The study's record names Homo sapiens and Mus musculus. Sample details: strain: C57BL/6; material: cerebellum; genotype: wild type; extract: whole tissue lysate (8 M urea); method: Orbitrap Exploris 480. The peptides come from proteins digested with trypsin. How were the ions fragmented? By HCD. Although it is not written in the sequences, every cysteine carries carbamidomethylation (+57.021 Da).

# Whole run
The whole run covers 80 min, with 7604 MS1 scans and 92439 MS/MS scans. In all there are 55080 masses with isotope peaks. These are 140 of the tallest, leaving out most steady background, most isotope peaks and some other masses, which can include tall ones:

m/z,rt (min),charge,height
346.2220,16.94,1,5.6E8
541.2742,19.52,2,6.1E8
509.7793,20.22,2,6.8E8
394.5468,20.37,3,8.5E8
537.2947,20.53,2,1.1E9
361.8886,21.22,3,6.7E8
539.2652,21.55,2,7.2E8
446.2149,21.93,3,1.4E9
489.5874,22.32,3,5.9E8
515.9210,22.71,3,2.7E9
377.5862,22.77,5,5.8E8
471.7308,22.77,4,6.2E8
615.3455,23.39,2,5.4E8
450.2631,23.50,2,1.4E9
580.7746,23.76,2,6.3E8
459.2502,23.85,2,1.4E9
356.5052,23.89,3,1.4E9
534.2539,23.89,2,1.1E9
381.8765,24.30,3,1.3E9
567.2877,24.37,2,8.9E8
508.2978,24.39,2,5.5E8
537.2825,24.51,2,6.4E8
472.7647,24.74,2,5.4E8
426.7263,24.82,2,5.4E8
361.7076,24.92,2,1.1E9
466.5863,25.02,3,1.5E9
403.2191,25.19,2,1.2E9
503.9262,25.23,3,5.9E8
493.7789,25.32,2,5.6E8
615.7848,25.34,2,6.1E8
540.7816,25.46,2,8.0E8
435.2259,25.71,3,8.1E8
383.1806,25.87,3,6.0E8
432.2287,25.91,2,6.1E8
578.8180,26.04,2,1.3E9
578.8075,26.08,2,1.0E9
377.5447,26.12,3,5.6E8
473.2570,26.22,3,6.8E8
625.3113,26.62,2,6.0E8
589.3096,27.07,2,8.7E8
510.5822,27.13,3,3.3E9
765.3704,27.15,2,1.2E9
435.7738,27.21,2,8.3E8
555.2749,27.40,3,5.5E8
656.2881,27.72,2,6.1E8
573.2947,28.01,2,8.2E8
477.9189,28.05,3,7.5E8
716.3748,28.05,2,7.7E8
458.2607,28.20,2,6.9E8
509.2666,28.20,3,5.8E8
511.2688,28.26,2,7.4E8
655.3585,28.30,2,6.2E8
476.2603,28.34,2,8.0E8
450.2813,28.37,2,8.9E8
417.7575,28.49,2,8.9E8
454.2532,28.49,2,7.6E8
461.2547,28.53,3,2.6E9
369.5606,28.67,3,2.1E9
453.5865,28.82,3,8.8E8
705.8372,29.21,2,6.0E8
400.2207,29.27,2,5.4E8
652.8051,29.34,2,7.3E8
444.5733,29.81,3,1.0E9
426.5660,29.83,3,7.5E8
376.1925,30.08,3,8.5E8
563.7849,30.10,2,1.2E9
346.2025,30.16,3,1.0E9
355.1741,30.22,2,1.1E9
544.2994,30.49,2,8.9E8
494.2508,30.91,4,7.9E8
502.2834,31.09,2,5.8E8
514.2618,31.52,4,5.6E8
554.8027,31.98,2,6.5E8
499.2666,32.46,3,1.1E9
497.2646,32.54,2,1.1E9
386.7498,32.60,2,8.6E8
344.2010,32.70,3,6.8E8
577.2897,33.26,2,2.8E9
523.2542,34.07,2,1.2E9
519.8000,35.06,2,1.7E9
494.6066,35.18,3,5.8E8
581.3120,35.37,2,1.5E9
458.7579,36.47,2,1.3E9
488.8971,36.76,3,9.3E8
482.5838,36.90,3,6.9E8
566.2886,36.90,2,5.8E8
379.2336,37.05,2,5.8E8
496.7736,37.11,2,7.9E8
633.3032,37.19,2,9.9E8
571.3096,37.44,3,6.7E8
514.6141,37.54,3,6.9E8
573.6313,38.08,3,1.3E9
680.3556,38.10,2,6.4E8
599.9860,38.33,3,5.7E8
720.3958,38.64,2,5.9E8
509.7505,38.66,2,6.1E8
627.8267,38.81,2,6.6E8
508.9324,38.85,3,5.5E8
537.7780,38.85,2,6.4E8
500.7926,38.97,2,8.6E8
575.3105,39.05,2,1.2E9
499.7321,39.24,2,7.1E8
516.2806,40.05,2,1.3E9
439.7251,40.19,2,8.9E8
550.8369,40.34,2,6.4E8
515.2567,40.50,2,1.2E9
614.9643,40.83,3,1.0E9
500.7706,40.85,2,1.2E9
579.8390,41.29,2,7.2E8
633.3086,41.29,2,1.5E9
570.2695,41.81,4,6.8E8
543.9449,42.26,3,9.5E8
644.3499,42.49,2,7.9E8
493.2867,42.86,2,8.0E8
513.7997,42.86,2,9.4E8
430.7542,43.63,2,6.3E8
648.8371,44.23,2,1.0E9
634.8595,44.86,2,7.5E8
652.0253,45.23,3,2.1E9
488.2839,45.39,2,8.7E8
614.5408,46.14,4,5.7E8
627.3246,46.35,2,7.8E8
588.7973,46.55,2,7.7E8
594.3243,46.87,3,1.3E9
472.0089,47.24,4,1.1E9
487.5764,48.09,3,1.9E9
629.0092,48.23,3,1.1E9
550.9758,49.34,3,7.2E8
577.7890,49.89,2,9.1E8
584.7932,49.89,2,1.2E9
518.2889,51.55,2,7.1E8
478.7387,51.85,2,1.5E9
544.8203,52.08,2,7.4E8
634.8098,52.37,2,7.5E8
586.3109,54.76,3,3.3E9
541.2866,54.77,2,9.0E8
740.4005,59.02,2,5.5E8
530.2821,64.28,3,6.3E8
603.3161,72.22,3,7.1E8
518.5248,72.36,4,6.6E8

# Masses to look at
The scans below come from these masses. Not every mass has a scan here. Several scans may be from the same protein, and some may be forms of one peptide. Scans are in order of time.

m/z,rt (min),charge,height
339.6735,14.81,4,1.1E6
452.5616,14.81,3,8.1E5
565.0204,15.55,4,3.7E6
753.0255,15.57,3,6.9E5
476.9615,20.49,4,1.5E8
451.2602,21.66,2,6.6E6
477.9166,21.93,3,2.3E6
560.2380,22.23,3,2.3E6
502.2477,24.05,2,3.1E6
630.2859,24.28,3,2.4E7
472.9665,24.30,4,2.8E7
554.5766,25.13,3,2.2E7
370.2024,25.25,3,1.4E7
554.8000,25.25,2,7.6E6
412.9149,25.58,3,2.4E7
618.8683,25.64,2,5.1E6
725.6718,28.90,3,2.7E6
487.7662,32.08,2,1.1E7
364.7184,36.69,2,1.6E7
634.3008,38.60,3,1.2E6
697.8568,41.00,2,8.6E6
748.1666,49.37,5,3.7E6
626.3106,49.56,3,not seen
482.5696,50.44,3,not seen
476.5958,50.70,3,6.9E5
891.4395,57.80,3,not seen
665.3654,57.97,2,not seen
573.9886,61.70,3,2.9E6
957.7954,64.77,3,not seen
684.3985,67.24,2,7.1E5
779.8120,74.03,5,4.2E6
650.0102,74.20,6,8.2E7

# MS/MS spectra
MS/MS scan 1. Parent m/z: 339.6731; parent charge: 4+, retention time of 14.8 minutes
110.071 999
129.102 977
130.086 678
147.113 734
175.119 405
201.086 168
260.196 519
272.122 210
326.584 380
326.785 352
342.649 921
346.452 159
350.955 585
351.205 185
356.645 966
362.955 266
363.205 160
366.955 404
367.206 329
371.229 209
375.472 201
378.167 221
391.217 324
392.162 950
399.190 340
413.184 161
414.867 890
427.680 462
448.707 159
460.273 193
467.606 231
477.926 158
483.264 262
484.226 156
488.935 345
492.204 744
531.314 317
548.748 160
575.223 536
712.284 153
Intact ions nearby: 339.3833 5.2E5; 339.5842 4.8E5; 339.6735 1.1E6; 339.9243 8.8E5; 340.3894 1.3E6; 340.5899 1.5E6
Hits: {"LCREEHAAELK": "99%"}
Protein: GRIP1-associated protein 1 (Gripap1, Q8VD04)
Peak annotations: 110.071 is Imm-H, 129.102 is y1-H2O, 414.867 is y10^3, 147.113 is y1, 130.086 is y1-NH3, 575.223 is int CREE, 260.196 is y2, 531.314 is y5, 272.122 is int AAE, 371.229 is y3-H2O, 460.273 is y4, 413.184 is b6^2, 548.748 is b9^2, 448.707 is b7^2, 484.226 is b8^2

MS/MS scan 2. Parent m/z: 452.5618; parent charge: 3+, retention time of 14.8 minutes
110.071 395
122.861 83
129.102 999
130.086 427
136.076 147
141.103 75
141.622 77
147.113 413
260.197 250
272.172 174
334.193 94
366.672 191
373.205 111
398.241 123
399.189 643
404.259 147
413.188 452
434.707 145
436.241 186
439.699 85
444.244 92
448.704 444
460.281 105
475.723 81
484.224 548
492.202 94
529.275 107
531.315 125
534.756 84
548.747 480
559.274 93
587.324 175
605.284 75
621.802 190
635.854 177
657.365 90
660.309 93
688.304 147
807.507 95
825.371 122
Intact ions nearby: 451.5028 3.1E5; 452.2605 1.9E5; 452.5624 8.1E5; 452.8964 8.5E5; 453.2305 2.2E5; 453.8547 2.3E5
The same neutral mass as scan 1, at another charge and at about the same time. Shared peaks include that scan's b6^2, b7^2, b8^2, b9^2, y1, y2, y4 and y5.
Hits: {"LCREEHAAELK": "99%"}
Protein: GRIP1-associated protein 1 (Gripap1, Q8VD04)
Peak annotations: 129.102 is y1-H2O, 484.224 is b8^2, 548.747 is b9^2, 413.188 is b6^2, 448.704 is b7^2, 130.086 is y1-NH3, 147.113 is y1, 110.071 is Imm-H, 260.197 is y2, 621.802 is y10^2, 688.304 is b5, 531.315 is y5, 825.371 is b6, 460.281 is y4, 559.274 is b4, 660.309 is a5, 439.699 is b7-H2O^2, 605.284 is b10^2
Probably co-isolated: RTSPSKPSSAPALKPGPK, 4+, precursor 452.26. Ions: 398.241 is y4, 529.275 is b5, 657.365 is b6, 807.507 is y8

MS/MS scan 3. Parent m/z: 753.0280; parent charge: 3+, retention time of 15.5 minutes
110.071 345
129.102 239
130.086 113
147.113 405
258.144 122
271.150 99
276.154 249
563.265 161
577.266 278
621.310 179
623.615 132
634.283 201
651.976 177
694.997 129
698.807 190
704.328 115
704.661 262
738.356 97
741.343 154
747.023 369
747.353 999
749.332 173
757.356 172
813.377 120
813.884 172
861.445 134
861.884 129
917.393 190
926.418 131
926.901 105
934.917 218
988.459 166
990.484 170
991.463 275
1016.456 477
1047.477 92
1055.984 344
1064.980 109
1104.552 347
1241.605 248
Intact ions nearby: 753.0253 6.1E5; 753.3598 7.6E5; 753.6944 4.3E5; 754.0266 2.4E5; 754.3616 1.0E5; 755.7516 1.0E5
Hits: {"NRTQEQCVHNETKNELEK": "99%"}
Protein: Dynamin-like GTPase OPA1, mitochondrial (Opa1, P58281)
Peak annotations: 747.353 is parent-NH3^3, 1016.456 is b8, 147.113 is y1, 747.023 is parent-H2O^3, 1104.552 is y9, 110.071 is Imm-H, 1055.984 is b17^2, 577.266 is b9^2, 991.463 is b16^2, 276.154 is y2, 1241.605 is y10, 129.102 is y1-H2O, 934.917 is b15^2, 634.283 is b10^2, 698.807 is b11^2, 917.393 is b7, 621.310 is y10^2, 749.332 is b12^2, 813.884 is b13^2+i, 757.356 is b6, 988.459 is a8, 926.418 is b15-NH3^2, 861.884 is b14-NH3^2, 258.144 is y2-H2O, 813.377 is b13^2, 130.086 is y1-NH3, 271.150 is b2, 1047.477 is b17-NH3^2

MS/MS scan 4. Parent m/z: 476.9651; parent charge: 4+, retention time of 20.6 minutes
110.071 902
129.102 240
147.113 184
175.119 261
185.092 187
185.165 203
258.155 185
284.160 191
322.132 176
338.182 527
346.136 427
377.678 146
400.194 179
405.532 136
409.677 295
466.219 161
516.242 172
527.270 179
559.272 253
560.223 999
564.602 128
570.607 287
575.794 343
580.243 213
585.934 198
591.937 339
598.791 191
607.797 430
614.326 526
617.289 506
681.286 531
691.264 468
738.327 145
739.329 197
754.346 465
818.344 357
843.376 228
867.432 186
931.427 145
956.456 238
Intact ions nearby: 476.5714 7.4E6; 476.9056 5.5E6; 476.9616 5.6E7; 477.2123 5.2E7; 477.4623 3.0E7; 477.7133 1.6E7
Hits: {"MCRQDPSVLHTEEM(+15.99)R": "99%"}
Protein: Hsc70-interacting protein (St13, Q99L47)
Peak annotations: 560.223 is int CRQD, 110.071 is Imm-H, 681.286 is y5, 617.289 is y5-CH4SO, 691.264 is b5, 754.346 is y6-CH4SO, 607.797 is y10^2, 346.136 is b5^2, 818.344 is y6, 575.794 is y10-CH4SO^2, 591.937 is y14^3, 409.677 is y6^2, 175.119 is y1, 559.272 is y9^2, 580.243 is y4, 598.791 is y10-H2O^2, 284.160 is int PSV, 185.092 is int PS, 867.432 is y7-CH4SO, 258.155 is y2-CH4SO, 400.194 is int RQD, 527.270 is y9-CH4SO^2, 516.242 is y4-CH4SO, 466.219 is y7^2, 377.678 is y6-CH4SO^2, 931.427 is y7, 405.532 is y10^3

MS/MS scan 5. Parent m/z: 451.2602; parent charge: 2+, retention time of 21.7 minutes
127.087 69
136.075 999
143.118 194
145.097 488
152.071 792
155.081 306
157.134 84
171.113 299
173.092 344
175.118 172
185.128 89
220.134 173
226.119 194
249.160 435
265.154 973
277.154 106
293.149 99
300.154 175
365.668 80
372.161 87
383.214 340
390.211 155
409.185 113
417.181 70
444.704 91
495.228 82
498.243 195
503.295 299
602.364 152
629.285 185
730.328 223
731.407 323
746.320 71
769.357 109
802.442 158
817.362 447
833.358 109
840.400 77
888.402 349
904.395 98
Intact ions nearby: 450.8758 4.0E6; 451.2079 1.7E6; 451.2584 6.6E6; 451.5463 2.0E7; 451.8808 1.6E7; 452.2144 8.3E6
Hits: {"VAEVLASGR": "99%"}
Protein: Apoptosis-inducing factor 3 (Aifm3, Q3TY86)
Peak annotations: 731.407 is y7, 171.113 is b2, 503.295 is y5, 143.118 is a2, 300.154 is b3, 175.118 is y1, 802.442 is y8, 390.211 is y4, 602.364 is y6
Probably co-isolated: YLATASTM(+15.99)DHAR, 3+, precursor 451.55. Ions: 277.154 is b2, 383.214 is y3, 498.243 is y4, 833.358 is y7, 904.395 is y8

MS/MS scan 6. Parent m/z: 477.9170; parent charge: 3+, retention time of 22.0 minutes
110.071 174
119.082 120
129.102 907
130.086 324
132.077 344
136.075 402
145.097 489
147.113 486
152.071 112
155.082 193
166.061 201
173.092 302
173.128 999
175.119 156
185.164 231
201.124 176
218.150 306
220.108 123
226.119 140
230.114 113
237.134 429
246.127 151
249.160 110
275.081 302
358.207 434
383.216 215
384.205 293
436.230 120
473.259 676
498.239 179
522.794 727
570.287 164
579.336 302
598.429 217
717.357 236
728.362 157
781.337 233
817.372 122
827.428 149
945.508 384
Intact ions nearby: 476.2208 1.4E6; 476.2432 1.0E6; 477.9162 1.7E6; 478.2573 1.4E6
Hits: {"NCLVGSGQRIEAK": "90%"}
Protein: Translation initiation factor eIF2B subunit gamma (Eif2b3, B1AUN2)
Peak annotations: 129.102 is y1-H2O, 522.794 is y10^2, 473.259 is y9^2, 147.113 is y1, 945.508 is y9, 130.086 is y1-NH3, 218.150 is y2, 579.336 is y11^2, 275.081 is b2, 201.124 is y2-NH3, 436.230 is y8-NH3^2

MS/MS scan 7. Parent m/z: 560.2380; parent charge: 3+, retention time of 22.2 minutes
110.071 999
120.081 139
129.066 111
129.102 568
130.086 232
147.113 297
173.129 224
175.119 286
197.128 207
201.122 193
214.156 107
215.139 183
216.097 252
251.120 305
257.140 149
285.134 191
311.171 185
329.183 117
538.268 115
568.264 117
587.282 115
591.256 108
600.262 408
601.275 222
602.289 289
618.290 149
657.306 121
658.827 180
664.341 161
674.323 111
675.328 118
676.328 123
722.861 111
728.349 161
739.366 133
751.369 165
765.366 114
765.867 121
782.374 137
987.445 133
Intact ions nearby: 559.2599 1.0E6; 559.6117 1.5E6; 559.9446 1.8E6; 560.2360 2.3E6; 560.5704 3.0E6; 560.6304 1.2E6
Hits: {"MFSNPDN(+0.98)GSPAM(+15.99)THR": "35%", "another sequence or form": "65%"}
Protein: Electrogenic sodium bicarbonate cotransporter 1 (Slc4a4, O88343), if the peptide is right
Peak annotations: 110.071 is Imm-H, 600.262 is y11^2, 251.120 is a2, 175.119 is y1, 728.349 is y6, 120.081 is Imm-F, 987.445 is y9, 568.264 is y11-CH4SO^2, 591.256 is y11-H2O^2

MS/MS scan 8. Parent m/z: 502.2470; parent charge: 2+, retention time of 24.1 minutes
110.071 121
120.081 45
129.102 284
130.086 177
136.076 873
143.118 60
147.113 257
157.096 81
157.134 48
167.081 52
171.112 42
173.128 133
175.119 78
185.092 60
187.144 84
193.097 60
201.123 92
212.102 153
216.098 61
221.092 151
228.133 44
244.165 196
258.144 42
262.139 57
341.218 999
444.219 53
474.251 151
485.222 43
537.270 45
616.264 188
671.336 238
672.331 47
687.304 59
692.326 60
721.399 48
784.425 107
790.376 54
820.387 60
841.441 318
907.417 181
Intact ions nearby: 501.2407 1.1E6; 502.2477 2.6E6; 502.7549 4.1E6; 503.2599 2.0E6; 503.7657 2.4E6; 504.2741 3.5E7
Hits: unidentified

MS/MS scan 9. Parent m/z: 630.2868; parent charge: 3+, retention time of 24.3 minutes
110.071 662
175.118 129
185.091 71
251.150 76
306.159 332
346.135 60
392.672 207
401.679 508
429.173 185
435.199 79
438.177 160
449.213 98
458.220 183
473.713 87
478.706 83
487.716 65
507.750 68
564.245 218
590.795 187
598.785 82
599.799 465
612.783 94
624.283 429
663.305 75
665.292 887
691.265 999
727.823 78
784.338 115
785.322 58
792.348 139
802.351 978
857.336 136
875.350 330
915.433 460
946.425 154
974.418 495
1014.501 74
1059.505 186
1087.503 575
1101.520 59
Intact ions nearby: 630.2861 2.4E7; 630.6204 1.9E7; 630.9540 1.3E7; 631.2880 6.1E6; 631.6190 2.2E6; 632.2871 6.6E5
Relative to scan 4, this peptide measures about 15.99 Da lighter. The peaks in common include that scan's b5, b5^2 and y1. Moved by the same mass, divided by the ion's charge: scan 4's y4 to 564.245, y5 to 665.292, y6 to 802.351, y6^2 to 401.679, y7 to 915.433.
Hits: {"MCRQDPSVLHTEEMR": "99%"}
Protein: Hsc70-interacting protein (St13, Q99L47)
Peak annotations: 691.265 is b5, 802.351 is y6, 665.292 is y5, 110.071 is Imm-H, 1087.503 is b9, 401.679 is y6^2, 974.418 is b8, 599.799 is y10^2, 915.433 is y7, 624.283 is parent-H2O^3, 306.159 is y2, 875.350 is b7, 564.245 is y4, 392.672 is y6-H2O^2, 590.795 is y10-H2O^2, 1059.505 is a9, 429.173 is b7-H2O^2, 458.220 is y7^2, 438.177 is b7^2, 946.425 is a8, 792.348 is b13^2, 857.336 is b7-H2O, 175.118 is y1, 784.338 is y6-H2O, 449.213 is y7-H2O^2, 612.783 is b10^2, 478.706 is b8-H2O^2, 435.199 is y3, 727.823 is b12^2, 251.150 is int LH, 663.305 is b11^2, 1014.501 is y8, 185.091 is int PS, 507.750 is y8^2, 487.716 is b8^2, 346.135 is b5^2, 785.322 is y6-NH3

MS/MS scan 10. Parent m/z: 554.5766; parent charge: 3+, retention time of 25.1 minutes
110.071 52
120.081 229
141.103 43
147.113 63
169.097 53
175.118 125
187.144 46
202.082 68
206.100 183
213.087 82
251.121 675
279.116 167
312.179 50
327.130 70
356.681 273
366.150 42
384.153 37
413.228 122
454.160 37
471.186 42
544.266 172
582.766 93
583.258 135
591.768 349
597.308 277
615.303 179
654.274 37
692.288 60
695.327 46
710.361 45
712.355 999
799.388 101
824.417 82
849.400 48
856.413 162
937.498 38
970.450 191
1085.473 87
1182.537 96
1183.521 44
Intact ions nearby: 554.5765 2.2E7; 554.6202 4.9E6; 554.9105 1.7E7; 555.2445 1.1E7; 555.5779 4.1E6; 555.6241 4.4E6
Hits: {"MFSNPDNGSPAMTHR": "99%"}
Protein: Electrogenic sodium bicarbonate cotransporter 1 (Slc4a4, O88343)
Peak annotations: 712.355 is y6, 251.121 is a2, 591.768 is y11^2, 356.681 is y6^2, 120.081 is Imm-F, 970.450 is y9, 615.303 is y5, 544.266 is y4, 279.116 is b2, 856.413 is y8, 583.258 is y11-NH3^2, 175.118 is y1, 413.228 is y3, 799.388 is y7, 1182.537 is y11, 582.766 is y11-H2O^2, 1085.473 is y10, 213.087 is int PD, 327.130 is int NPD, 202.082 is int SN, 169.097 is int PA, 110.071 is Imm-H, 312.179 is y2, 695.327 is y6-NH3, 141.103 is int PA-CO, 471.186 is int PDNGS, 366.150 is b3, 384.153 is int PDNG

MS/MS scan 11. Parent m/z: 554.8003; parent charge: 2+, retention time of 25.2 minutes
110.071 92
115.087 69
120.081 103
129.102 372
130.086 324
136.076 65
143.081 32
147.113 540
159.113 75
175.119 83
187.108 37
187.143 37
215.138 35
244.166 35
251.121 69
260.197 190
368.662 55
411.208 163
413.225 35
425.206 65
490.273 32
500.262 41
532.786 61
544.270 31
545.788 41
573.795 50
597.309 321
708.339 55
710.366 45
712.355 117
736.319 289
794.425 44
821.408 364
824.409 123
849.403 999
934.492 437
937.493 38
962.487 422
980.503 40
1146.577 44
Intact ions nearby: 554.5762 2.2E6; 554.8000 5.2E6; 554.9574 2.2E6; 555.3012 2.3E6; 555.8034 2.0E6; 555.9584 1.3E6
Hits: {"TGRFCGGLIK": "99%"}
Protein: Electrogenic sodium bicarbonate cotransporter 1 (Slc4a4, O88343)
Peak annotations: 849.403 is b8, 147.113 is y1, 934.492 is a9, 962.487 is b9, 129.102 is y1-H2O, 821.408 is a8, 130.086 is y1-NH3, 736.319 is b7, 260.197 is y2, 120.081 is Imm-F, 425.206 is b8^2, 368.662 is b7^2, 794.425 is y7, 244.166 is y5^2
Probably co-isolated: LTNHMINLQPSHTR, 3+, precursor 554.62. Ions: 175.119 is y1, 215.138 is b2, 413.225 is y3, 597.309 is y5, 710.366 is b6, 824.409 is b7, 937.493 is b8

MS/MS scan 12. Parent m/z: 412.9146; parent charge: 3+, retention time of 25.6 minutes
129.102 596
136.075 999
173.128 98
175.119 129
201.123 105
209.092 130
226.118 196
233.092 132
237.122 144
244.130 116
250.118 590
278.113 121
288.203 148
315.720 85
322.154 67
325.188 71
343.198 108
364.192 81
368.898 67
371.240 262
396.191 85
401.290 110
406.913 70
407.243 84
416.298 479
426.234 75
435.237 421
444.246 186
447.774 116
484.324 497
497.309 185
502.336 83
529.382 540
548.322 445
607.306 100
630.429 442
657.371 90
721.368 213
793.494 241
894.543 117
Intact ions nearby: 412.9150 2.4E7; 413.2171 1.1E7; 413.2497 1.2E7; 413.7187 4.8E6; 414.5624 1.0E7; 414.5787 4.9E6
Hits: {"DKVTYTLLRK": "99%"}
Protein: Electrogenic sodium bicarbonate cotransporter 1 (Slc4a4, O88343)
Peak annotations: 136.075 is Imm-Y, 129.102 is y1-H2O, 529.382 is y4, 484.324 is int TLLR, 416.298 is y3, 630.429 is y5, 793.494 is y6, 226.118 is b2-H2O, 444.246 is b4, 497.309 is y8^2, 894.543 is y7, 244.130 is b2, 447.774 is y7^2, 343.198 is b3, 201.123 is int VT, 607.306 is b5, 173.128 is int VT-CO, 315.720 is y5^2, 407.243 is parent-NH3^3, 426.234 is b4-H2O, 325.188 is b3-H2O, 406.913 is parent-H2O^3

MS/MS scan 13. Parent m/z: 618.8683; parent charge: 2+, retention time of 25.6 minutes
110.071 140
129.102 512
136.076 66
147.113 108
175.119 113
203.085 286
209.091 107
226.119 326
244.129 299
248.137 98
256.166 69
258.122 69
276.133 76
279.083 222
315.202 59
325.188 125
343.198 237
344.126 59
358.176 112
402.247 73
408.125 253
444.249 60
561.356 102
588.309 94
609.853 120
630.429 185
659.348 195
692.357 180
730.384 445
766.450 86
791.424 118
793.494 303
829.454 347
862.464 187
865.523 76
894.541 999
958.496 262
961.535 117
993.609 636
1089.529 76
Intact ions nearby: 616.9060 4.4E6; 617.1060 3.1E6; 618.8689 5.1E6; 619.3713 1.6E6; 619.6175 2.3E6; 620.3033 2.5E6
Same neutral mass as scan 12, in a different charge state and at about the same time. The peaks in common include that scan's b2, b3, b4, y5, y6 and y7.
Hits: {"DKVTYTLLRK": "99%"}
Protein: Electrogenic sodium bicarbonate cotransporter 1 (Slc4a4, O88343)
Peak annotations: 894.541 is y7, 993.609 is y8, 129.102 is y1-H2O, 226.119 is b2-H2O, 793.494 is y6, 244.129 is b2, 343.198 is b3, 630.429 is y5, 325.188 is b3-H2O, 147.113 is y1, 561.356 is y9^2, 136.076 is Imm-Y, 444.249 is b4, 315.202 is a3

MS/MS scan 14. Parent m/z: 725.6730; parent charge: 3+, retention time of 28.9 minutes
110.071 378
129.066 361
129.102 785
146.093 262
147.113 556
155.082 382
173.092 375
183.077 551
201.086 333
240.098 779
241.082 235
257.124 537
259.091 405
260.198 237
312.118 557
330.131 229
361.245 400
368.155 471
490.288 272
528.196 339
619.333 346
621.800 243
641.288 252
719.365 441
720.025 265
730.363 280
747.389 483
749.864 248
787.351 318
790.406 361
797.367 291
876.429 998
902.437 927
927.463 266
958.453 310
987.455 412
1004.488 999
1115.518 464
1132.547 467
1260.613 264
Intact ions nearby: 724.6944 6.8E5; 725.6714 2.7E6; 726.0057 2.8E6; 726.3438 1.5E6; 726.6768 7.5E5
Hits: {"EAEESLQQQQQEQEETLK": "99%"}
Protein: GRIP1-associated protein 1 (Gripap1, Q8VD04)
Peak annotations: 1004.488 is y8, 876.429 is y7, 129.102 is y1-H2O, 312.118 is b3-H2O, 147.113 is y1, 183.077 is b2-H2O, 257.124 is int QQ, 747.389 is y6, 1132.547 is y9, 1115.518 is y9-NH3, 987.455 is y8-NH3, 259.091 is int EE, 361.245 is y3, 173.092 is a2, 619.333 is y5, 528.196 is b5-H2O, 201.086 is b2, 787.351 is b7, 730.363 is y6-NH3, 490.288 is y4, 1260.613 is y10, 641.288 is b6-H2O, 749.864 is y12-H2O^2, 621.800 is y10-H2O^2, 260.198 is y2, 241.082 is int EE-H2O, 330.131 is b3

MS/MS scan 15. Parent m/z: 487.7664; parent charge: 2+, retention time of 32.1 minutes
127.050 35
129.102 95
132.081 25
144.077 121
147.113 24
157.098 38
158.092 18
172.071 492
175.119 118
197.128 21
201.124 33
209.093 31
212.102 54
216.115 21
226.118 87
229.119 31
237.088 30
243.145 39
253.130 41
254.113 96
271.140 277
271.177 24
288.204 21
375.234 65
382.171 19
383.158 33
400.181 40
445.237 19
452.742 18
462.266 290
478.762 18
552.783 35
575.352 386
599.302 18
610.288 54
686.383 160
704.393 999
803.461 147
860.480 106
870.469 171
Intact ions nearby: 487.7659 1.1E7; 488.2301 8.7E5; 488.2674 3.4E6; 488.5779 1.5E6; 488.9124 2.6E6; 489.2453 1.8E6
Hits: {"NGVELSSLR": "99%"}
Protein: GRIP1-associated protein 1 (Gripap1, Q8VD04)
Peak annotations: 704.393 is y6, 172.071 is b2, 575.352 is y5, 462.266 is y4, 271.140 is b3, 686.383 is y6-H2O, 803.461 is y7, 144.077 is a2, 175.119 is y1, 860.480 is y8, 254.113 is b3-NH3, 129.102 is int GV-CO, 375.234 is y3, 253.130 is b3-H2O, 400.181 is b4, 243.145 is a3, 157.098 is int GV, 201.124 is int LS, 383.158 is b4-NH3, 229.119 is int VE, 271.177 is y2-NH3, 288.204 is y2, 445.237 is y4-NH3, 382.171 is b4-H2O, 158.092 is y1-NH3, 478.762 is parent-H2O^2

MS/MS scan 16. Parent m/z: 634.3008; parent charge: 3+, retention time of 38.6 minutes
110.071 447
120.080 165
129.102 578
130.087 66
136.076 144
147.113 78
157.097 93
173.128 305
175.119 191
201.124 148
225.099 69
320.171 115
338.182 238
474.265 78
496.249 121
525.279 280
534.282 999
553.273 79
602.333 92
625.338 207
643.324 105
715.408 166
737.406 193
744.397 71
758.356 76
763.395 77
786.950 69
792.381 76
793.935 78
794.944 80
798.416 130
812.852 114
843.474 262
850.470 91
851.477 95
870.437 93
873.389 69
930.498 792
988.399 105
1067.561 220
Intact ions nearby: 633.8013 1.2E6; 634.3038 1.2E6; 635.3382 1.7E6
Hits: {"LAARQEELDDDFSYAR picked at isotope +2": "90%"}
Protein: Gamma-tubulin complex component 6 (Tubgcp6, G5E8P0)
Peak annotations: 175.119 is y1, 120.080 is Imm-F, 136.076 is Imm-Y, 798.416 is b7, 496.249 is y4, 988.399 is y8, 643.324 is y5, 758.356 is y6, 873.389 is y7

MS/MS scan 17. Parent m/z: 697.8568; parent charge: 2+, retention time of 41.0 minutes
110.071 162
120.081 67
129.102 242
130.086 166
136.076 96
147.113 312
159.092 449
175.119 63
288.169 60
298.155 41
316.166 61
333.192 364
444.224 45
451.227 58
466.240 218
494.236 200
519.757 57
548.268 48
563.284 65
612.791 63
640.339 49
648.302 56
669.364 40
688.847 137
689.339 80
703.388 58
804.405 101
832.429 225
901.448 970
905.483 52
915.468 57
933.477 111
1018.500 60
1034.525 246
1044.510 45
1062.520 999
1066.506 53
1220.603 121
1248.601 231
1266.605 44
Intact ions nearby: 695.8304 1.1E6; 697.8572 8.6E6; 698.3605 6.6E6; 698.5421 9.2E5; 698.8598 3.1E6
Hits: {"ATRFNLETEWK": "99%"}
Protein: Dynamin-like GTPase OPA1, mitochondrial (Opa1, P58281)
Peak annotations: 1062.520 is b9, 901.448 is y7-H2O, 159.092 is Imm-W, 333.192 is y2, 147.113 is y1, 1034.525 is a9, 129.102 is y1-H2O, 1248.601 is b10, 832.429 is b7, 130.086 is y1-NH3, 688.847 is parent-H2O^2, 1220.603 is a10, 933.477 is b8, 689.339 is parent-NH3^2, 120.081 is Imm-F, 563.284 is y4, 316.166 is y2-NH3, 451.227 is y7-H2O^2, 703.388 is b6, 915.468 is b8-H2O, 905.483 is a8, 444.224 is y3-H2O, 1044.510 is b9-H2O

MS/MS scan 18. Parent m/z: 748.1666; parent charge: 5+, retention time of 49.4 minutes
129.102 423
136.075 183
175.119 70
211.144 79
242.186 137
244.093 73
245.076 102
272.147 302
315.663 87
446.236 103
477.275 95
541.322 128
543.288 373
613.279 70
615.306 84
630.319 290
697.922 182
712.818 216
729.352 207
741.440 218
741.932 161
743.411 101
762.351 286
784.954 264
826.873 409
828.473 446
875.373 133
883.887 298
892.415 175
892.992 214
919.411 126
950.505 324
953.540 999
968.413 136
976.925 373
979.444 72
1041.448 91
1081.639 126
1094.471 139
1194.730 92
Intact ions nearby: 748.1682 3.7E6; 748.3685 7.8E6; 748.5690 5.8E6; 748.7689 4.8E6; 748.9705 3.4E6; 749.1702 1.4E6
Hits: {"ERISENYSDKSDVENADESSSSILKPLISPAAER": "99%"}
Protein: Electrogenic sodium bicarbonate cotransporter 1 (Slc4a4, O88343)
Peak annotations: 953.540 is y9, 828.473 is y16^2, 826.873 is b14^2, 976.925 is b17^2, 543.288 is y5, 950.505 is y18^2, 272.147 is y5^2, 883.887 is b15^2, 630.319 is y6, 762.351 is b13^2, 784.954 is y15^2, 741.440 is y14^2, 712.818 is b12^2, 892.992 is y17^2, 729.352 is b6, 136.075 is Imm-Y, 697.922 is y13^2, 892.415 is b7, 1094.471 is b9, 242.186 is int LK, 968.413 is b17-NH3^2, 541.322 is y10^2, 919.411 is b16^2, 1081.639 is y10, 446.236 is y4, 245.076 is int DE, 743.411 is y7, 477.275 is y9^2, 1194.730 is y11, 1041.448 is b18^2, 315.663 is y6^2, 615.306 is b5, 211.144 is int PL, 244.093 is int EN, 979.444 is b8, 613.279 is b16^3, 175.119 is y1

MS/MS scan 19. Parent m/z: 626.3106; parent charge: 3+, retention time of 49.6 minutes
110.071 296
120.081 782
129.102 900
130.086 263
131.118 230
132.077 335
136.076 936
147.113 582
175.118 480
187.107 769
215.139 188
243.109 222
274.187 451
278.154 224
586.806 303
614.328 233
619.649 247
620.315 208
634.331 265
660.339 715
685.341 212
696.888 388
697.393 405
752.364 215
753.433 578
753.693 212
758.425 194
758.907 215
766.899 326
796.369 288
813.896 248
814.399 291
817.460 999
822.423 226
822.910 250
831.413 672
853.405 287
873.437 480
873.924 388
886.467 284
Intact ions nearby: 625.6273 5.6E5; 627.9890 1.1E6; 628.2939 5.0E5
Hits: {"DVENVFTIRTPEDANR picked at isotope +1": "80%", "another sequence or form": "20%"}
Protein: Apoptosis-inducing factor 3 (Aifm3, Q3TY86), if the peptide is right
Peak annotations: 120.081 is Imm-F, 187.107 is a2, 660.339 is y11^2, 831.413 is y14^2, 175.118 is y1, 766.899 is y13^2, 586.806 is y10^2, 822.910 is y14-NH3^2, 822.423 is y14-H2O^2

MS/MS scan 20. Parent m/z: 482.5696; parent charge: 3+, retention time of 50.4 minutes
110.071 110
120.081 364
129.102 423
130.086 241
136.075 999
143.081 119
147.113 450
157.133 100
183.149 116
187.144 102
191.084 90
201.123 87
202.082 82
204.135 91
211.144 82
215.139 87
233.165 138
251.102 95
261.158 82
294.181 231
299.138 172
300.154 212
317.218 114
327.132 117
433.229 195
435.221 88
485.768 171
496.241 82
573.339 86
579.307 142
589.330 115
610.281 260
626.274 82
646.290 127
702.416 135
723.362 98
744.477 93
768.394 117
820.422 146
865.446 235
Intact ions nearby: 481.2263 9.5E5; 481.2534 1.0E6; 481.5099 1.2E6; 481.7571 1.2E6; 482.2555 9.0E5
Hits: {"LADYYPINSDFK": "99%"}
Protein: Electrogenic sodium bicarbonate cotransporter 1 (Slc4a4, O88343)
Peak annotations: 136.075 is Imm-Y, 147.113 is y1, 129.102 is y1-H2O, 120.081 is Imm-F, 610.281 is y5, 130.086 is y1-NH3, 294.181 is y2, 300.154 is b3, 299.138 is int YY-CO, 820.422 is y7, 327.132 is int YY, 183.149 is int PI-CO, 157.133 is a2, 723.362 is y6, 202.082 is int NS, 626.274 is b5, 496.241 is y4, 211.144 is int PI

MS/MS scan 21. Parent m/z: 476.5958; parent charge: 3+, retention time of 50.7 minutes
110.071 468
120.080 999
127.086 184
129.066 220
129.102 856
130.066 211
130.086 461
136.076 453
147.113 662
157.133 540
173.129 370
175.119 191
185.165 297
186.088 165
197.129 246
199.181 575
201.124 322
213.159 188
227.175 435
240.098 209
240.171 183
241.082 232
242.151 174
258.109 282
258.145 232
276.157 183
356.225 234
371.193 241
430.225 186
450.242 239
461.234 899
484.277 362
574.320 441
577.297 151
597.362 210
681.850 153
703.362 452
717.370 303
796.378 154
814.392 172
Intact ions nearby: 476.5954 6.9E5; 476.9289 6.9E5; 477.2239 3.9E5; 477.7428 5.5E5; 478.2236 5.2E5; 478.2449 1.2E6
Hits: {"LLEQLQEIGQEK": "99%"}
Protein: GRIP1-associated protein 1 (Gripap1, Q8VD04)
Peak annotations: 461.234 is y4, 129.102 is y1-H2O, 147.113 is y1, 199.181 is a2, 130.086 is y1-NH3, 703.362 is y6, 574.320 is y5, 227.175 is b2, 484.277 is b4, 258.109 is int EQ, 371.193 is int LEQ, 258.145 is y2-H2O, 130.066 is y2-NH3^2, 597.362 is b5, 240.098 is int EQ-H2O, 276.157 is y2, 242.151 is int QL, 814.392 is y7-NH3, 186.088 is int GQ

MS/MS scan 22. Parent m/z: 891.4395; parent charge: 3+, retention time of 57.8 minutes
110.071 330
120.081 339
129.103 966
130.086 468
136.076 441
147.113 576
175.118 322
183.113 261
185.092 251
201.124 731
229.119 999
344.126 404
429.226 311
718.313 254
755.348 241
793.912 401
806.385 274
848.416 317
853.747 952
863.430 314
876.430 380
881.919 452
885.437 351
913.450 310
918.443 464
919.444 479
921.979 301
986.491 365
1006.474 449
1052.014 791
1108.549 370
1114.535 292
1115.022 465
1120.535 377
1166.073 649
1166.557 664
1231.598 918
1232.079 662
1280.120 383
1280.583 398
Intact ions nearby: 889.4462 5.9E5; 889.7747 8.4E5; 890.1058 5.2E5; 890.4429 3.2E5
Hits: {"IPMDIMEQQPFLSDNKPLDRER": "90%"}
Protein: Electrogenic sodium bicarbonate cotransporter 1 (Slc4a4, O88343)
Peak annotations: 853.747 is y21^3, 1231.598 is y20^2, 1052.014 is y17^2, 1166.073 is y19^2, 344.126 is int PMD, 793.912 is y13^2, 1280.120 is y21^2, 1108.549 is y18^2, 986.491 is y16^2, 885.437 is parent-H2O^3, 120.081 is Imm-F, 175.118 is y1, 913.450 is y15-NH3^2, 921.979 is y15^2

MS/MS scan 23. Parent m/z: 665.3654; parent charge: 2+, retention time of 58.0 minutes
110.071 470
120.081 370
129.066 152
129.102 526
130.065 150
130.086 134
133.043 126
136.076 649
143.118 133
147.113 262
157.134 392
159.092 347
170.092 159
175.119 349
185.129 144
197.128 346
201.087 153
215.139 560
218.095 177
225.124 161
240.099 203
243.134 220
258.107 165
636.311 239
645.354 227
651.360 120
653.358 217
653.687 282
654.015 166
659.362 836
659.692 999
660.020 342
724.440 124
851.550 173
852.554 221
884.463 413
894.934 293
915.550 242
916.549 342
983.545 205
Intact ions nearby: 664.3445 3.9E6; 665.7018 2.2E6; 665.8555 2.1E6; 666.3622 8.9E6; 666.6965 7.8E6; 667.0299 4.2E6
Hits: unknown

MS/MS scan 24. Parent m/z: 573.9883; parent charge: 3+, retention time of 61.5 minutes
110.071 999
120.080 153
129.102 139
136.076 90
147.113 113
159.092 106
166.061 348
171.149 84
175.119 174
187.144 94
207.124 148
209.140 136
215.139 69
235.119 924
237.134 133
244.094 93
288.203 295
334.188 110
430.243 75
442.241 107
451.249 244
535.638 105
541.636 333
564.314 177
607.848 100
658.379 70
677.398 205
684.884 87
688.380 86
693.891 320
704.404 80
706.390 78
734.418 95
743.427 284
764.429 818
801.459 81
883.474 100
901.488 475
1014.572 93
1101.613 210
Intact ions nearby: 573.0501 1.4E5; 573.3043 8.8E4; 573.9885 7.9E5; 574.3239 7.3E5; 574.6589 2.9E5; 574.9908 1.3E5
Hits: {"PHVATLSLHSLFELR": "99%"}
Protein: Electrogenic sodium bicarbonate cotransporter 1 (Slc4a4, O88343)
Peak annotations: 110.071 is Imm-H, 235.119 is b2, 764.429 is y6, 901.488 is y7, 541.636 is y14^3, 693.891 is y12^2, 288.203 is y2, 743.427 is y13^2, 451.249 is y7^2, 1101.613 is y9, 677.398 is y5, 564.314 is y4, 175.119 is y1, 120.080 is Imm-F, 207.124 is a2, 209.140 is int HV-CO, 237.134 is int HV, 334.188 is b3, 442.241 is y7-H2O^2, 607.848 is y10^2, 883.474 is y7-H2O, 734.418 is y13-H2O^2, 187.144 is int TL-CO, 1014.572 is y8, 684.884 is y12-H2O^2, 688.380 is b7-H2O, 801.459 is b8-H2O, 706.390 is b7, 658.379 is y11^2, 215.139 is int TL

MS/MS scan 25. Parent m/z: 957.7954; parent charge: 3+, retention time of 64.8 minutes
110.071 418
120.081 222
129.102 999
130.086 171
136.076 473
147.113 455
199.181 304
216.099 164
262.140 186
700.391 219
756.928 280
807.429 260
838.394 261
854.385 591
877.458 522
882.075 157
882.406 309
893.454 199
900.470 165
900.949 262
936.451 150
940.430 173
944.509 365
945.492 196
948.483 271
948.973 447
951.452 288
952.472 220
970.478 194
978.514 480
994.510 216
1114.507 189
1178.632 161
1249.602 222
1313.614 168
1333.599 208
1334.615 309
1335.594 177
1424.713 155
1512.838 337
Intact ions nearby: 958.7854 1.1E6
Hits: none found

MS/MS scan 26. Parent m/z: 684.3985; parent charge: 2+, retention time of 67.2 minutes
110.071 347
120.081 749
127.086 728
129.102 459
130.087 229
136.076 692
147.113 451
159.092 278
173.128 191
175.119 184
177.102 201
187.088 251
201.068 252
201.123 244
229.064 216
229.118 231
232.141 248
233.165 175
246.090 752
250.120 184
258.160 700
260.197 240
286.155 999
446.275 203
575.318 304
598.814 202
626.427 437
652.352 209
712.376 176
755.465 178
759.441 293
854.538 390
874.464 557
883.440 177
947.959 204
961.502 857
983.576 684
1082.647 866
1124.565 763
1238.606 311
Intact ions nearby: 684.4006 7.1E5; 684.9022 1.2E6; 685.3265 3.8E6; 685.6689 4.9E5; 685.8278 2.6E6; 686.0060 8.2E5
Hits: {"VWVEVEPVGLLK": "99%"}
Protein: Cell surface glycoprotein MUC18 (Mcam, Q8R2Y2)
Peak annotations: 286.155 is b2, 1082.647 is y10, 258.160 is a2, 983.576 is y9, 129.102 is y1-H2O, 147.113 is y1, 626.427 is y6, 854.538 is y8, 159.092 is Imm-W, 260.197 is y2, 130.087 is y1-NH3, 755.465 is y7
Probably co-isolated: MNYSDAIEWLK, 2+, precursor 685.33. Ions: 246.090 is b2, 446.275 is y3, 575.318 is y4, 759.441 is y6, 874.464 is y7, 961.502 is y8, 1124.565 is y9, 1238.606 is y10

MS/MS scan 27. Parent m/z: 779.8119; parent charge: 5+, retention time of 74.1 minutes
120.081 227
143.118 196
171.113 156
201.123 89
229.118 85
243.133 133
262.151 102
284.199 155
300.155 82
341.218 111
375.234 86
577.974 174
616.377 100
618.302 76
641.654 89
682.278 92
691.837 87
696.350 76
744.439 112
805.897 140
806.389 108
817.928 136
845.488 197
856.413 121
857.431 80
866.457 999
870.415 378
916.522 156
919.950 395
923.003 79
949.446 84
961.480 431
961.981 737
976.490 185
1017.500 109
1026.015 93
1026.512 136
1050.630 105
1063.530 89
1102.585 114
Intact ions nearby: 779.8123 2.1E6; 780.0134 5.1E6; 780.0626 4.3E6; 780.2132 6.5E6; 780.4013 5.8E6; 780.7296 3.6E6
Hits: {"DRHDLIAGIDEFLDEVIVLPPGEWDPTIRIEPPK": "90%"}
Protein: Electrogenic sodium bicarbonate cotransporter 1 (Slc4a4, O88343)
Peak annotations: 866.457 is y15^2, 919.950 is b16^2, 870.415 is b15^2, 120.081 is Imm-F, 976.490 is b17^2, 577.974 is y15^3, 171.113 is y3^2, 805.897 is b14^2, 817.928 is y14^2, 1026.512 is b18^2+i, 243.133 is int IE, 341.218 is y3, 1050.630 is y9, 1026.015 is b18^2, 682.278 is int PPGEWD, 691.837 is b12^2, 923.003 is y16^2, 618.302 is b11^2
Probably co-isolated: EVAAFAQFGSDLDAATQQLLSR, 3+, precursor 780.06. Ions: 229.118 is b2, 262.151 is y2, 300.155 is b3, 375.234 is y3, 616.377 is y5, 744.439 is y6, 845.488 is y7, 916.522 is y8, 1102.585 is y10

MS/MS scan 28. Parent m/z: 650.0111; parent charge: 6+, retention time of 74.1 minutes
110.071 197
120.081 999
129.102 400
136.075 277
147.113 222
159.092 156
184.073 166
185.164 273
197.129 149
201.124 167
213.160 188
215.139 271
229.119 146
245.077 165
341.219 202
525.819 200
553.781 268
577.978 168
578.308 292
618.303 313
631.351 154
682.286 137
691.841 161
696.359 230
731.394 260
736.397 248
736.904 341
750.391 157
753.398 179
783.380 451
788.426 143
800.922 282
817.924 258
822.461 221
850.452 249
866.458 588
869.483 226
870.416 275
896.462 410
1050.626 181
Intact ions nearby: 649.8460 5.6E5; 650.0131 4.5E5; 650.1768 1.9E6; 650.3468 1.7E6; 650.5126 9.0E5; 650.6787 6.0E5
The same neutral mass as scan 27, in a different charge state and at about the same time. Recurring here: scan 27's b11^2, b12^2, b15^2, y3, y9, y14^2, y15^2 and y15^3.
Hits: {"DRHDLIAGIDEFLDEVIVLPPGEWDPTIRIEPPK": "90%"}
Protein: Electrogenic sodium bicarbonate cotransporter 1 (Slc4a4, O88343)
Peak annotations: 120.081 is Imm-F, 866.458 is y15^2, 129.102 is y1-H2O, 618.303 is b11^2, 578.308 is y15^3+i, 870.416 is b15^2, 185.164 is int VI-CO, 215.139 is int TI, 553.781 is b10^2, 817.924 is y14^2, 147.113 is y1, 341.219 is y3, 525.819 is y9^2, 110.071 is Imm-H, 213.160 is int VI, 1050.626 is y9, 577.978 is y15^3, 201.124 is int DL-CO, 245.077 is int DE, 691.841 is b12^2, 750.391 is b6, 159.092 is Imm-W, 197.129 is int TI-H2O, 229.119 is int DL, 682.286 is int PPGEWD

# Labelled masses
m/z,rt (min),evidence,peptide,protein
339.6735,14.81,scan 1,LCREEHAAELK,Gripap1
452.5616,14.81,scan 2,LCREEHAAELK,Gripap1
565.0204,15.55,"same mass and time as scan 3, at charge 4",NRTQEQCVHNETKNELEK,Opa1
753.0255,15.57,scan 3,NRTQEQCVHNETKNELEK,Opa1
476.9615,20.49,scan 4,MCRQDPSVLHTEEM(+15.99)R,St13
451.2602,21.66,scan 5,VAEVLASGR,Aifm3
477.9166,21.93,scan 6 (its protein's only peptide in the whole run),NCLVGSGQRIEAK,Eif2b3 (rests on one peptide)
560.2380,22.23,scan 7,MFSNPDN(+0.98)GSPAM(+15.99)THR (only a guess),"Slc4a4, if the peptide is right"
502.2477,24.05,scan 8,unlabelled,-
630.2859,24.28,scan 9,MCRQDPSVLHTEEMR,St13
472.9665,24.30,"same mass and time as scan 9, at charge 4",MCRQDPSVLHTEEMR,St13
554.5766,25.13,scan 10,MFSNPDNGSPAMTHR,Slc4a4
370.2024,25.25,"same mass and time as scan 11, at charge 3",TGRFCGGLIK,Slc4a4
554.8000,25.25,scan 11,TGRFCGGLIK,Slc4a4
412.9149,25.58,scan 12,DKVTYTLLRK,Slc4a4
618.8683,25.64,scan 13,DKVTYTLLRK,Slc4a4
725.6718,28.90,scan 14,EAEESLQQQQQEQEETLK,Gripap1
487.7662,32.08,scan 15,NGVELSSLR,Gripap1
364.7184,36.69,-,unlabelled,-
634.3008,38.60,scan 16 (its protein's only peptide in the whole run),LAARQEELDDDFSYAR picked at isotope +2,Tubgcp6 (rests on one peptide)
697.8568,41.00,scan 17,ATRFNLETEWK,Opa1
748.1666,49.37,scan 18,ERISENYSDKSDVENADESSSSILKPLISPAAER,Slc4a4
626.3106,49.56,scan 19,DVENVFTIRTPEDANR picked at isotope +1 (uncertain),"Aifm3, if the peptide is right"
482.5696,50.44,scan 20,LADYYPINSDFK,Slc4a4
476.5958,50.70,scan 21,LLEQLQEIGQEK,Gripap1
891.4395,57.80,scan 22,IPMDIMEQQPFLSDNKPLDRER,Slc4a4
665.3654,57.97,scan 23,unlabelled,-
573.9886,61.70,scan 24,PHVATLSLHSLFELR,Slc4a4
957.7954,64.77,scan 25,unlabelled,-
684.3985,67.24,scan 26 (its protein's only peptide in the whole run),VWVEVEPVGLLK,Mcam (rests on one peptide)
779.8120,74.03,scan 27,DRHDLIAGIDEFLDEVIVLPPGEWDPTIRIEPPK,Slc4a4
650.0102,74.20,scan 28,DRHDLIAGIDEFLDEVIVLPPGEWDPTIRIEPPK,Slc4a4

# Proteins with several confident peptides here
- Scans 1, 2, 14, 15 and 21: 4 peptides of GRIP1-associated protein 1 (Gripap1, Q8VD04). These scans cover residues 34-42, 366-377 and 496-524 of its 806 residues.
- Scans 3 and 17: 2 peptides of Dynamin-like GTPase OPA1, mitochondrial (Opa1, P58281). These scans cover residues 569-579 and 780-797 of its 960 residues.
- Scans 10, 11, 12, 13, 18, 20, 22, 24, 27 and 28: 8 peptides of Electrogenic sodium bicarbonate cotransporter 1 (Slc4a4, O88343). These scans cover residues 58-91, 148-162, 202-211, 237-251, 362-395, 439-448, 607-618 and 1047-1068 of its 1079 residues. Scan 7 may belong here too.